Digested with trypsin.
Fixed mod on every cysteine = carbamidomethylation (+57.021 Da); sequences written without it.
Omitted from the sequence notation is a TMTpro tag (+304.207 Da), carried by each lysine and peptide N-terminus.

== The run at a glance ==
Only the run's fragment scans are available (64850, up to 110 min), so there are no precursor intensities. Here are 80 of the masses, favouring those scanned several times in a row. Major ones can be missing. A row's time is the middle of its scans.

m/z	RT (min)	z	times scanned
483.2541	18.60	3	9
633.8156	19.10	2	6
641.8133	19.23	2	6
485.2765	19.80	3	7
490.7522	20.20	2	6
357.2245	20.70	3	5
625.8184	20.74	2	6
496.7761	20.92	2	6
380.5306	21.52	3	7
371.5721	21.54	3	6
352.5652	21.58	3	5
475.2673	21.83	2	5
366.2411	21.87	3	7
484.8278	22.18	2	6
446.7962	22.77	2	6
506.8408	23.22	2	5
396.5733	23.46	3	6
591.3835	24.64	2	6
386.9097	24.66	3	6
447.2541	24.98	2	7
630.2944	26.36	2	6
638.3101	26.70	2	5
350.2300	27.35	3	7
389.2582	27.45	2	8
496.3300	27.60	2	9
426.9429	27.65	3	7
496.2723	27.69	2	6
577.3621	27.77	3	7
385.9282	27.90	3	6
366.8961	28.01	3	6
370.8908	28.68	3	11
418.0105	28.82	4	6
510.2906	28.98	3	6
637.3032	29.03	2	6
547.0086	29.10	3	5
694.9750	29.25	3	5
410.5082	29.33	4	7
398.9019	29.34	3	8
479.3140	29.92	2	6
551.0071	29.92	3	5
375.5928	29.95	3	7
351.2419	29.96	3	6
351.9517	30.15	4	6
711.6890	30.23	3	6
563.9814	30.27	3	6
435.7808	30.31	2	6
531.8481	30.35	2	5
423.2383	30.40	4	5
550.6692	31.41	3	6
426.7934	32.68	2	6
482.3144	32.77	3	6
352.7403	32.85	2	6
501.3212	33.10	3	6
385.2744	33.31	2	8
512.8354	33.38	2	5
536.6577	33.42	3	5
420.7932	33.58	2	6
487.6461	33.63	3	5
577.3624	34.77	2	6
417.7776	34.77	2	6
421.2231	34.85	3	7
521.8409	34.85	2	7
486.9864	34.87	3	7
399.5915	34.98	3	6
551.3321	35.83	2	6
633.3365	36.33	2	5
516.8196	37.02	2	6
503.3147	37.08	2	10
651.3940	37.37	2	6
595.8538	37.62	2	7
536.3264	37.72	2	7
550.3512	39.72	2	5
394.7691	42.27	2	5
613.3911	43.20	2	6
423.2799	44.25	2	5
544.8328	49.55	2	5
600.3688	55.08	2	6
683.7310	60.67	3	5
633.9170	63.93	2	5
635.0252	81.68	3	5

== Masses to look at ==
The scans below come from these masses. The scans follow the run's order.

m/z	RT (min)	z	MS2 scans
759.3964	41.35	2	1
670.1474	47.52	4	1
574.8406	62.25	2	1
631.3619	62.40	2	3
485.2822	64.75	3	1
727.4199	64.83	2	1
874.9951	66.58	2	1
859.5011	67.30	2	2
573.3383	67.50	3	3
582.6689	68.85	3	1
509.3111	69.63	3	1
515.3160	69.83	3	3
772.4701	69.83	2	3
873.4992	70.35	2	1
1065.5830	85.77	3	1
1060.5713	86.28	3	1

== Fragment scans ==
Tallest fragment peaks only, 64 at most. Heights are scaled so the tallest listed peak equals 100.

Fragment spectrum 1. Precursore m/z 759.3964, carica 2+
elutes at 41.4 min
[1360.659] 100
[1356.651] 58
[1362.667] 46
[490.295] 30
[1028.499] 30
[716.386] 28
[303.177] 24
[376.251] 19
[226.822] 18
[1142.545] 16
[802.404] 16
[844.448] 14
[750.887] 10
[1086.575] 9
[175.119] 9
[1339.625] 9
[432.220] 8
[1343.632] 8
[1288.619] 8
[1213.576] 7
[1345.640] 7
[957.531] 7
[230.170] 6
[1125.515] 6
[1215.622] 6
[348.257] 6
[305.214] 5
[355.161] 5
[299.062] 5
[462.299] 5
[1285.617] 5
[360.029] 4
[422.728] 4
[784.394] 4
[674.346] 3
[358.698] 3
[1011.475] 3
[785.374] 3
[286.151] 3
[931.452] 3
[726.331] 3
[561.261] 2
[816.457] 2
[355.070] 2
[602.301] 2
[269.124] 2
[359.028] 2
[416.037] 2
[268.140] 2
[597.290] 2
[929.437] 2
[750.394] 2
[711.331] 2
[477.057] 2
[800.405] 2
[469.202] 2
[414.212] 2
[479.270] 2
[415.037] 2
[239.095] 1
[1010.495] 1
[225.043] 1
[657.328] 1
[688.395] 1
Rank 1: ANPEQLEEQR
Assignment confidence: 0.99
Runners-up: none
Peak labels:
175.12  y1
303.18  y2
432.22  y3
561.26  y4
674.35  y5
802.40  y6
931.45  y7
1028.50  y8
1142.55  y9
376.25  b1
490.30  b2
716.39  b4
844.45  b5
957.53  b6
1086.58  b7
1215.62  b8
286.15  y2-NH3
414.21  y3-H2O
784.39  y6-H2O
785.37  y6-NH3
1010.50  y8-H2O
1011.48  y8-NH3
1125.52  y9-NH3
348.26  a1
462.30  a2
688.40  a4
816.46  a5
750.39  prec-H2O^2+
750.89  prec-NH3^2+
355.16  PEQ internal
469.20  NPEQ internal
597.29  PEQLE internal
726.33  PEQLEE internal
305.21  cleaved tag

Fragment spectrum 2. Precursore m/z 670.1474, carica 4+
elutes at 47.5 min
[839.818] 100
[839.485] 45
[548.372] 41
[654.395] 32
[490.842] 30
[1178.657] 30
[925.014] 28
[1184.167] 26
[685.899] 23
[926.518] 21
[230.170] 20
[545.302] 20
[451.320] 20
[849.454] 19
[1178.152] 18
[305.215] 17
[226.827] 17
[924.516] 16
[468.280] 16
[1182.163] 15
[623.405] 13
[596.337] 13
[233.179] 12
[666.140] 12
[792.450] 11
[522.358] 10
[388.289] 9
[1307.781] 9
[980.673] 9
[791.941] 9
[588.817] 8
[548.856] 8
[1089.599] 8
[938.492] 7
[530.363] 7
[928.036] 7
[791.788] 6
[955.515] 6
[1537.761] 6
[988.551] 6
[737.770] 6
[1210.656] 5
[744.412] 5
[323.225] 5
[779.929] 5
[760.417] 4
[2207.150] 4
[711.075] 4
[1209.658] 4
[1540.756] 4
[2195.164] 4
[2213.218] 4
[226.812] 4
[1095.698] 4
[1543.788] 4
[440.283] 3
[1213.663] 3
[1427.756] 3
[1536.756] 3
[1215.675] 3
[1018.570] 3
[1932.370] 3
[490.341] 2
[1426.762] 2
Rank 1: YQVENKPDDKPK
Assignment confidence: 0.99
Runners-up: none
Peak labels:
451.32  y1
548.37  y2
980.67  y3
490.84  y3^2+
1095.70  y4
1307.78  y6
654.40  y6^2+
468.28  b1
596.34  b2
938.49  b5
685.90  b6^2+
791.94  b8^2+
849.45  b9^2+
530.36  y2-H2O
440.28  a1
760.42  KPDD internal
305.22  cleaved tag
792.45  b8^2+ 13C

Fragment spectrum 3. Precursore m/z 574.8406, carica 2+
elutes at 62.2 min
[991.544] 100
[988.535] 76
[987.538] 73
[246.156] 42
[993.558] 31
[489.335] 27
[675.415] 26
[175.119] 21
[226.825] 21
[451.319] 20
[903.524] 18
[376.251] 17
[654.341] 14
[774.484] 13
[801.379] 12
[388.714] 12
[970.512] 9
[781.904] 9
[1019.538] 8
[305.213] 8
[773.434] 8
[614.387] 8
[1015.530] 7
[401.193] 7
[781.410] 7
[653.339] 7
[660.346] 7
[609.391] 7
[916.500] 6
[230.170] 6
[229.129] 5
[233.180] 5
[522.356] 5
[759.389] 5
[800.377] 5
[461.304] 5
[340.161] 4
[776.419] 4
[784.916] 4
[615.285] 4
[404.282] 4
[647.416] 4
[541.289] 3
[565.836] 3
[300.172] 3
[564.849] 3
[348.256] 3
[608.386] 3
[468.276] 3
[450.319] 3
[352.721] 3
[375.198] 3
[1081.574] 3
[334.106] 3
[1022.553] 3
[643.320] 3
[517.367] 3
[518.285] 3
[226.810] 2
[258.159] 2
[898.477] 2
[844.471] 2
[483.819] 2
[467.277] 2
Rank 1: AIWVEAR
Assignment confidence: 0.99
Runners-up: none
Peak labels:
175.12  y1
246.16  y2
375.20  y3
660.35  y5
773.43  y6
376.25  b1
489.34  b2
675.42  b3
774.48  b4
903.52  b5
229.13  y2-NH3
643.32  y5-NH3
348.26  a1
647.42  a3
565.84  prec-H2O^2+
305.21  cleaved tag

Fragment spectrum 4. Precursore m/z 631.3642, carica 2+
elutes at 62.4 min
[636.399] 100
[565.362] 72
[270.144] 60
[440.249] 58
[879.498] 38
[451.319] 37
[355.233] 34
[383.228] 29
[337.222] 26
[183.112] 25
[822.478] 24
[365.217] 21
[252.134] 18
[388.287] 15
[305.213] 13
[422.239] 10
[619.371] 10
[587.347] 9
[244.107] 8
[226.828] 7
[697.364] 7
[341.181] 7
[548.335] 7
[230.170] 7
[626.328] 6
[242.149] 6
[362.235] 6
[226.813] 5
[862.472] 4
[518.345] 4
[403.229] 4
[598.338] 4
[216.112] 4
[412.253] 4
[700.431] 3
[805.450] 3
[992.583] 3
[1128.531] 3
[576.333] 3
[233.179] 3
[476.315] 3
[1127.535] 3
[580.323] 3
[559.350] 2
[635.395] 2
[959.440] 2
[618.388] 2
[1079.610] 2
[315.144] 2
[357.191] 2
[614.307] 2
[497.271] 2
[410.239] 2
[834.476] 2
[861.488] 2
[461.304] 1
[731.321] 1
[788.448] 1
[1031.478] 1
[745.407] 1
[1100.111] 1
Rank 1: no peptide assigned

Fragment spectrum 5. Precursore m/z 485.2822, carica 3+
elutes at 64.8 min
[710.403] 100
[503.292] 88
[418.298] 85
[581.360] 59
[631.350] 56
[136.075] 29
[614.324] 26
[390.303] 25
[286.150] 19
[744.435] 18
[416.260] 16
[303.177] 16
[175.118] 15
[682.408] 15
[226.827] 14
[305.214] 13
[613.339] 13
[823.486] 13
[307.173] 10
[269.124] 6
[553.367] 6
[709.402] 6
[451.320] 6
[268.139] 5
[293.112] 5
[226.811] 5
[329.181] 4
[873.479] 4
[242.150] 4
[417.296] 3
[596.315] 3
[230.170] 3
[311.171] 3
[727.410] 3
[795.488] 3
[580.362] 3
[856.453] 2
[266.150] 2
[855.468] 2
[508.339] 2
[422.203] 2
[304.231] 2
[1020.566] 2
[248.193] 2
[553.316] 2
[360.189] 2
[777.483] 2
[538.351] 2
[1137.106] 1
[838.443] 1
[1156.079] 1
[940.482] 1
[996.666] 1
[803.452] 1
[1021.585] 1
Rank 1: IYELQSIQR
Assignment confidence: 0.99
Runners-up: none
Peak labels:
175.12  y1
303.18  y2
416.26  y3
503.29  y4
631.35  y5
744.44  y6
873.48  y7
418.30  b1
581.36  b2
710.40  b3
823.49  b4
286.15  y2-NH3
613.34  y5-H2O
614.32  y5-NH3
307.17  y5-H2O^2+
727.41  y6-NH3
855.47  y7-H2O
856.45  y7-NH3
1020.57  b6-H2O
390.30  a1
553.37  a2
682.41  a3
795.49  a4
242.15  LQ internal
293.11  YE internal
311.17  LQS-H2O internal
329.18  LQS internal
136.08  Y immonium
305.21  cleaved tag

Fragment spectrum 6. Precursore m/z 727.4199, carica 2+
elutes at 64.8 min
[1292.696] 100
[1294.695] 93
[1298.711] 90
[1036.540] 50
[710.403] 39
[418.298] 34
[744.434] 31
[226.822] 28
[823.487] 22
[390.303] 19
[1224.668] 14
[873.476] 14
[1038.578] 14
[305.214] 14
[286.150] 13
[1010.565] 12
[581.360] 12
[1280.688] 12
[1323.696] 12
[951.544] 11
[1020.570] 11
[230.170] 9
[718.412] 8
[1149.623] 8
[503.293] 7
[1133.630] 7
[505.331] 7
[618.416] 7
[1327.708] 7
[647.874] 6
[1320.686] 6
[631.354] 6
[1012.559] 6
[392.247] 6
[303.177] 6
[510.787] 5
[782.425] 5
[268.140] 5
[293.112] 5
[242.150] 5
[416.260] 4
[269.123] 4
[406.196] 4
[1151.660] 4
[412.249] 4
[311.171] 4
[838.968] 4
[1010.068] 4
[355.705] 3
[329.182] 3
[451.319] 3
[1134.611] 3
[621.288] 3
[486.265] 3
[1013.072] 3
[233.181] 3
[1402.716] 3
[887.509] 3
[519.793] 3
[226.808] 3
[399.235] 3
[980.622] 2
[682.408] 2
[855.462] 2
Same neutral mass as scan 5, at another charge and at about the same time. Recurring here: scan 5's b3, b4, y2, y3, y4, y5, y6 and y7.
Rank 1: IYELQSIQR
Assignment confidence: 0.99
Runners-up: none
Peak labels:
303.18  y2
416.26  y3
503.29  y4
631.35  y5
744.43  y6
873.48  y7
1036.54  y8
418.30  b1
581.36  b2
710.40  b3
823.49  b4
951.54  b5
1038.58  b6
1151.66  b7
286.15  y2-NH3
399.24  y3-NH3
486.27  y4-NH3
855.46  y7-H2O
1020.57  b6-H2O
390.30  a1
682.41  a3
718.41  prec-H2O^2+
311.17  LQS-H2O internal
329.18  LQS internal
406.20  YEL internal
305.21  cleaved tag

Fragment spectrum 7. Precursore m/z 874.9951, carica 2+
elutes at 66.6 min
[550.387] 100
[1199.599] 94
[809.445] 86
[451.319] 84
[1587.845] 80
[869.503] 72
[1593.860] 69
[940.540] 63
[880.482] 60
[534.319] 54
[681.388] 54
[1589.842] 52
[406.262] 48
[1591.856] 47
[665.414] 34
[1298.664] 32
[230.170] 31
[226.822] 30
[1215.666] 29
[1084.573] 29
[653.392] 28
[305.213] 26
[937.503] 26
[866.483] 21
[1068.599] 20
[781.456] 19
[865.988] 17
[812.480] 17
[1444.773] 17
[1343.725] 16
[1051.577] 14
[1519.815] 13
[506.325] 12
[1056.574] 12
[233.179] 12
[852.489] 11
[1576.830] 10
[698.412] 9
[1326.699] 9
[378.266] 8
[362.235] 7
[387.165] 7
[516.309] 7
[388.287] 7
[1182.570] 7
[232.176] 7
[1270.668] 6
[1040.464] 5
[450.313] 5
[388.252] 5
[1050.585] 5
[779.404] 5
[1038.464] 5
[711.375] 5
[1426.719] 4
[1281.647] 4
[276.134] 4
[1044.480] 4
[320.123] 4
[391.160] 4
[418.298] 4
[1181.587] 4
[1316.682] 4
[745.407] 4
Rank 1: TQFQAGFDVK
Assignment confidence: 0.99
Runners-up: none
Peak labels:
451.32  y1
550.39  y2
665.41  y3
812.48  y4
869.50  y5
940.54  y6
1068.60  y7
1215.67  y8
1343.73  y9
406.26  b1
534.32  b2
681.39  b3
809.45  b4
880.48  b5
937.50  b6
1084.57  b7
1199.60  b8
1298.66  b9
1050.59  y7-H2O
1051.58  y7-NH3
1326.70  y9-NH3
516.31  b2-H2O
1181.59  b8-H2O
1182.57  b8-NH3
1281.65  b9-NH3
378.27  a1
506.33  a2
653.39  a3
781.46  a4
852.49  a5
1056.57  a7
1270.67  a9
865.99  prec-H2O^2+
866.48  prec-NH3^2+
276.13  QF internal
320.12  GFD internal
391.16  AGFD internal
305.21  cleaved tag

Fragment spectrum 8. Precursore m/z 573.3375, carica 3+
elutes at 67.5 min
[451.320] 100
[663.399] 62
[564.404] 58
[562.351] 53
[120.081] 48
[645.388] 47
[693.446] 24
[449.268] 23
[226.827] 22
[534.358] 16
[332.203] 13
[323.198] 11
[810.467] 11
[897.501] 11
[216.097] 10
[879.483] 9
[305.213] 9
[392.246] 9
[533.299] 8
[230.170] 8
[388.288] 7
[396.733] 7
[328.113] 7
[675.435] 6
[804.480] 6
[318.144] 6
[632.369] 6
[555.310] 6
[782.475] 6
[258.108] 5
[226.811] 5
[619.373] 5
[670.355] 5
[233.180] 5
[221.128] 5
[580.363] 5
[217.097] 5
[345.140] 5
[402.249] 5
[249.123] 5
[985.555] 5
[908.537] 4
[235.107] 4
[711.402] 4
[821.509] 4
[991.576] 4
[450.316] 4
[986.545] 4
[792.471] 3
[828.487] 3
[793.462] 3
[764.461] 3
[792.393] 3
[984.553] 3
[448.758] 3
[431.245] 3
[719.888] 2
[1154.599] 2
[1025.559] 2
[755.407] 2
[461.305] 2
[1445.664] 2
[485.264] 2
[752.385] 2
Rank 1: SGITFSQELK
Assignment confidence: 0.99
Runners-up: none
Peak labels:
451.32  y1
564.40  y2
693.45  y3
821.51  y4
908.54  y5
392.25  b1
449.27  b2
562.35  b3
663.40  b4
810.47  b5
897.50  b6
1025.56  b7
1154.60  b8
675.44  y3-H2O
804.48  y4-NH3
402.25  y4-H2O^2+
645.39  b4-H2O
879.48  b6-H2O
534.36  a3
782.48  a5
216.10  SQ internal
217.10  FS-H2O internal
221.13  TF-CO internal
235.11  FS internal
249.12  TF internal
258.11  QE internal
345.14  SQE internal
120.08  F immonium
305.21  cleaved tag

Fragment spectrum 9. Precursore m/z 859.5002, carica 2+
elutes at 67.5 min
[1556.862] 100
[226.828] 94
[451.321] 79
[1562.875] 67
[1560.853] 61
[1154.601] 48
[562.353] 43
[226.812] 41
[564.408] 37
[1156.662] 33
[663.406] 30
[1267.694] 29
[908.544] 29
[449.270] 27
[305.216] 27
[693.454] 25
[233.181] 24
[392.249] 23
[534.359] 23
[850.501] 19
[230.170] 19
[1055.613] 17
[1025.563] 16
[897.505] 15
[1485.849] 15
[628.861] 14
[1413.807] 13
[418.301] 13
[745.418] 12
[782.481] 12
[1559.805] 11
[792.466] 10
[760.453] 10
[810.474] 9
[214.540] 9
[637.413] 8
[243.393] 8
The same neutral mass as scan 8, at another charge and at about the same time. Shared peaks include scan 8's b5, b6, b7, b8, y1, y2, y3 and y5.
Rank 1: SGITFSQELK
Assignment confidence: 0.99
Runners-up: none
Peak labels:
451.32  y1
564.41  y2
693.45  y3
908.54  y5
1055.61  y6
1156.66  y7
392.25  b1
449.27  b2
562.35  b3
663.41  b4
810.47  b5
897.51  b6
1025.56  b7
1154.60  b8
1267.69  b9
792.47  b5-H2O
534.36  a3
782.48  a5
850.50  prec-H2O^2+
305.22  cleaved tag

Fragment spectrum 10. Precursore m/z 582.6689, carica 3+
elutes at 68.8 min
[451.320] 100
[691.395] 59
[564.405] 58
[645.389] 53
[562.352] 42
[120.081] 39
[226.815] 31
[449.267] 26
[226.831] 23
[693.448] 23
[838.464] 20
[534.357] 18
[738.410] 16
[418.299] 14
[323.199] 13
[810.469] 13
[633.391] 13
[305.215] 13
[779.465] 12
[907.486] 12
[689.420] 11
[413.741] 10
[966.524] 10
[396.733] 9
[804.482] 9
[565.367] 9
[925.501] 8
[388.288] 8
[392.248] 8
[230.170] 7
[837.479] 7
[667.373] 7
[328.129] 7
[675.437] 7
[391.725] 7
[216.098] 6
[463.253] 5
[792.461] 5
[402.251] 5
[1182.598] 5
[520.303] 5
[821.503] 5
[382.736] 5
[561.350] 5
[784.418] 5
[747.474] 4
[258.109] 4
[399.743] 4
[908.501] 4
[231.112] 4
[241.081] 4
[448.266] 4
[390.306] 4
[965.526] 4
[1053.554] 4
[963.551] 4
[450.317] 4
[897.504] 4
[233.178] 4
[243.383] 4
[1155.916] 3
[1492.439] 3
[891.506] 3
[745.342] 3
Relative to scan 8, this peptide measures about 27.99 Da heavier. Recurring here: scan 8's b1, b2, b3, b5, y1, y2, y3 and y4. Shifted by that mass: scan 8's b6 to 925.50, b7 to 1053.55, b8 to 1182.60.
Rank 1: SGITFS[+27.9949]QELK
Assignment confidence: 0.60
Runners-up: SGIT[+27.9949]FSQELK (0.25)
Peak labels (first sequence):
451.32  y1
564.41  y2
693.45  y3
821.50  y4
392.25  b1
449.27  b2
562.35  b3
810.47  b5
925.50  b6
1053.55  b7
1182.60  b8
675.44  y3-H2O
804.48  y4-NH3
402.25  y4-H2O^2+
645.39  b4-H2O
792.46  b5-H2O
907.49  b6-H2O
534.36  a3
897.50  a6
258.11  QE internal
120.08  F immonium
305.22  cleaved tag

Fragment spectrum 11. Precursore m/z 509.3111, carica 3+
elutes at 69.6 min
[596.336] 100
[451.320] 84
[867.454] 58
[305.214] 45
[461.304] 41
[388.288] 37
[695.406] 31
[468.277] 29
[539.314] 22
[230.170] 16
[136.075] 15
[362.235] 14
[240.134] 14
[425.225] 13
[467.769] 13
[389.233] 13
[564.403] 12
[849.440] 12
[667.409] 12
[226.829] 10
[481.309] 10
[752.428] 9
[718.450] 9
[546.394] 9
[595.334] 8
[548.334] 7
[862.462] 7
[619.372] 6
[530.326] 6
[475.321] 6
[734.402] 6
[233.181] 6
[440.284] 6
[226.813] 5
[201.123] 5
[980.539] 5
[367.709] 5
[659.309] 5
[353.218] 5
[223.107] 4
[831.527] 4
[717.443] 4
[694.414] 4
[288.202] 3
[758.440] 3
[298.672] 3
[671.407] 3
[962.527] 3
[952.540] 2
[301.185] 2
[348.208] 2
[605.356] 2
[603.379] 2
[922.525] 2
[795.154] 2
Rank 1: none found

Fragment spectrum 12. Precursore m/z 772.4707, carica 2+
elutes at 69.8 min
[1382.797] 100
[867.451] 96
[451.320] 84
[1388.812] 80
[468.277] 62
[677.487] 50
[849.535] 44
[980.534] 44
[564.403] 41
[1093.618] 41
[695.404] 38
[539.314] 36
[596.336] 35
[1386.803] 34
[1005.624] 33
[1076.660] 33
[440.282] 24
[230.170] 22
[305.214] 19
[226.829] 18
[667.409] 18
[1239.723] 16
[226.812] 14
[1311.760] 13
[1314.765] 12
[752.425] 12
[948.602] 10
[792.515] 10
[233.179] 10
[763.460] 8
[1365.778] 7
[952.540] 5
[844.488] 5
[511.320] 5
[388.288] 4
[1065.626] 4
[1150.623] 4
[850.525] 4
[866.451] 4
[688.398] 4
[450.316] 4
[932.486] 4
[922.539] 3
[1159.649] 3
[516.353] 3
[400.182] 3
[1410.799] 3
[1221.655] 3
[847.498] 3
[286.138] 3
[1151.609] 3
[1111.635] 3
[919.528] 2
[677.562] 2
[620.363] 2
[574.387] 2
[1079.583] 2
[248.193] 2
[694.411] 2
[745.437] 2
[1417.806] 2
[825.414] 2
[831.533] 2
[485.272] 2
Rank 1: YAGVGDIIK
Assignment confidence: 0.99
Runners-up: none
Peak labels:
451.32  y1
564.40  y2
677.49  y3
792.52  y4
849.54  y5
948.60  y6
1005.62  y7
1076.66  y8
468.28  b1
539.31  b2
596.34  b3
695.40  b4
752.43  b5
867.45  b6
980.53  b7
1093.62  b8
440.28  a1
511.32  a2
667.41  a4
952.54  a7
1065.63  a8
763.46  prec-H2O^2+
286.14  GDI internal
305.21  cleaved tag

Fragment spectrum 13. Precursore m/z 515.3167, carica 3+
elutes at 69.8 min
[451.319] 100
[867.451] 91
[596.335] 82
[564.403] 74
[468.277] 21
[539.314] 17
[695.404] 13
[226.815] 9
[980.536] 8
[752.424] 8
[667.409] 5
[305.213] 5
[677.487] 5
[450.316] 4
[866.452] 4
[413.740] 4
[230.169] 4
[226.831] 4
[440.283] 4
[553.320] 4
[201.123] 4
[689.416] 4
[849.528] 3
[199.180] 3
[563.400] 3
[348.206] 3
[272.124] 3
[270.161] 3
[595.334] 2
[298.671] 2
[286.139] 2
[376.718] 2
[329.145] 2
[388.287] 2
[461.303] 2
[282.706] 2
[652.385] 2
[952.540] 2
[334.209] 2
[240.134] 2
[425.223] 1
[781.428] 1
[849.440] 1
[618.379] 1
Same neutral mass as scan 12, in a different charge state and at about the same time. Recurring here: that scan's b4, b5, b6, b7, y1, y2, y3 and y5.
Rank 1: YAGVGDIIK
Assignment confidence: 0.99
Runners-up: none
Peak labels:
451.32  y1
564.40  y2
282.71  y2^2+
677.49  y3
849.53  y5
468.28  b1
539.31  b2
596.34  b3
695.40  b4
752.42  b5
867.45  b6
980.54  b7
849.44  b6-H2O
440.28  a1
667.41  a4
952.54  a7
272.12  VGD internal
286.14  GDI internal
329.15  GVGD internal
305.21  cleaved tag
Probably co-isolated: AELAHLPQLEVGAHLR (4+, m/z 515.30): y5 553.32, b3 618.38, y6 652.39, b4 689.42, y7 781.43

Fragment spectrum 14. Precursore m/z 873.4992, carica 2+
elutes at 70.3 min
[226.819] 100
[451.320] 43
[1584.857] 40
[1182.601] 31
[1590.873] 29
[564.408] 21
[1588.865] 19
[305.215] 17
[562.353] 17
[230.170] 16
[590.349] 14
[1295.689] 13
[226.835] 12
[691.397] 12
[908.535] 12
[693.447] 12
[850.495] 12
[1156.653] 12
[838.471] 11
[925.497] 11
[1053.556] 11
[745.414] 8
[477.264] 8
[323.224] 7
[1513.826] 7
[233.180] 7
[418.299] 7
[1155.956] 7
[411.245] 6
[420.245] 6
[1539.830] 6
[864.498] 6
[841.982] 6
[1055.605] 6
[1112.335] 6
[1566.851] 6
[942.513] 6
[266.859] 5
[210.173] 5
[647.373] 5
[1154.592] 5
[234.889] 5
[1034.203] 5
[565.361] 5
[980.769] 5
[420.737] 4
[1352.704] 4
Relative to scan 8, the neutral mass is about 27.99 Da heavier. The peaks in common include that scan's y1, y2, y3 and y5. Moved by the same mass: that scan's b1 to 420.25, b2 to 477.26, b3 to 590.35, b4 to 691.40, b5 to 838.47.
Rank 1: S[+27.9949]GITFSQELK
Assignment confidence: 0.90
Runners-up: none
Peak labels:
451.32  y1
564.41  y2
693.45  y3
908.54  y5
1055.61  y6
1156.65  y7
420.25  b1
477.26  b2
590.35  b3
691.40  b4
838.47  b5
925.50  b6
1053.56  b7
1182.60  b8
1295.69  b9
562.35  a3
864.50  prec-H2O^2+
305.22  cleaved tag

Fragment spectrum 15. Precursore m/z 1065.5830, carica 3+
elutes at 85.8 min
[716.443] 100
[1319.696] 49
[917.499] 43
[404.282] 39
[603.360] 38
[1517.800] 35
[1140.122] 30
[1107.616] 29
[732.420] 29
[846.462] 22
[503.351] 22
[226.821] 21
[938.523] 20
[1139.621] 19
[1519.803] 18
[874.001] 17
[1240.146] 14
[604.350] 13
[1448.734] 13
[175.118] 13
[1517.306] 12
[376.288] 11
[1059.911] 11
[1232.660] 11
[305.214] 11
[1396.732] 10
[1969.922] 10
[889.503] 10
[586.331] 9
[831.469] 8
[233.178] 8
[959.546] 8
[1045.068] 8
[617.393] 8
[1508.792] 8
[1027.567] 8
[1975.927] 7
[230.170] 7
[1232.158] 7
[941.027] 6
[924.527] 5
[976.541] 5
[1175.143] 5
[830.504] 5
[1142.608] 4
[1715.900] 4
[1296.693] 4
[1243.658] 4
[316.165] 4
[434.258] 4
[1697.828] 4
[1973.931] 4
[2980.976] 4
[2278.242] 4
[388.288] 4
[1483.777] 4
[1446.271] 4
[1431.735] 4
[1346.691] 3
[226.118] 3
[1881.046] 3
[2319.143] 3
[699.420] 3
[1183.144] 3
Rank 1: VVNDNAPQTAKEPDYLDIPAFLR
Assignment confidence: 0.99
Runners-up: none
Peak labels:
175.12  y1
603.36  y5
716.44  y6
831.47  y7
1107.62  y9
1319.70  y11
1448.73  y12
1881.05  y13
941.03  y13^2+
976.54  y14^2+
2278.24  y17
1139.62  y17^2+
1175.14  y18^2+
1232.16  y19^2+
1346.69  y21^2+
404.28  b1
503.35  b2
617.39  b3
732.42  b4
846.46  b5
917.50  b6
1142.61  b8
1243.66  b9
874.00  b11^2+
938.52  b12^2+
1240.15  b17^2+
1296.69  b18^2+
586.33  y5-NH3
699.42  y6-NH3
376.29  a1
889.50  a6
1059.91  prec-NH3^3+
226.12  PQ internal
316.17  PAF internal
830.50  PQTAK internal
959.55  PQTAKE internal
305.21  cleaved tag
1140.12  y17^2+ 13C
1232.66  y19^2+ 13C

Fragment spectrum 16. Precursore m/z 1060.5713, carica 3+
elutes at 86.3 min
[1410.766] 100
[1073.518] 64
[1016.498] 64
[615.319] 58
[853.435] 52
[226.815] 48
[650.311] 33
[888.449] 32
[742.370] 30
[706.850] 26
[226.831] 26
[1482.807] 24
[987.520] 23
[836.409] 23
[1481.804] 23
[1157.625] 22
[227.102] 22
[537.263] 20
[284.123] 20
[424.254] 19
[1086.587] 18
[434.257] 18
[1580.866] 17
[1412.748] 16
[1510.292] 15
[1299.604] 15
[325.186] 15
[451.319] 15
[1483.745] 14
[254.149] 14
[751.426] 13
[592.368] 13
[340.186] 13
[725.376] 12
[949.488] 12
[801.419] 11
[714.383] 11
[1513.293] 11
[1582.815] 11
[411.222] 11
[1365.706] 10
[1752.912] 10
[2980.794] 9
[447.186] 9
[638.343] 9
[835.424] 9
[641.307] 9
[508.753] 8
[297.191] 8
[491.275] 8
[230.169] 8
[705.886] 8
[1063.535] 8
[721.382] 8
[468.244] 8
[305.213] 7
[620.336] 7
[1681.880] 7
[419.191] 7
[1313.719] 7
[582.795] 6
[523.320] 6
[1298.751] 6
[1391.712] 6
Rank 1: EWTDLNTQVTELFDKGQDK
Assignment confidence: 0.90
Runners-up: none
Peak labels:
451.32  y1
751.43  y4
592.37  y5^2+
1298.75  y6
434.26  b1
620.34  b2
721.38  b3
836.41  b4
949.49  b5
1063.54  b6
1391.71  b9
305.21  cleaved tag

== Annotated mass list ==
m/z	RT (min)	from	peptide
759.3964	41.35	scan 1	ANPEQLEEQR
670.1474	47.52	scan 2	YQVENKPDDKPK
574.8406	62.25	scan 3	AIWVEAR
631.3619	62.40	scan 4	unknown
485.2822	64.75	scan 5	IYELQSIQR
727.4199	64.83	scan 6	IYELQSIQR
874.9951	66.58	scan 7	TQFQAGFDVK
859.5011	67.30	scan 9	SGITFSQELK
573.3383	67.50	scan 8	SGITFSQELK
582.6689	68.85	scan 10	SGITFS[+27.9949]QELK (site uncertain)
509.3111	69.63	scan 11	unknown
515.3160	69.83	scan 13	YAGVGDIIK
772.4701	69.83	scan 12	YAGVGDIIK
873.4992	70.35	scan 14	S[+27.9949]GITFSQELK
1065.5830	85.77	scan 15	VVNDNAPQTAKEPDYLDIPAFLR
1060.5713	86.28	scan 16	EWTDLNTQVTELFDKGQDK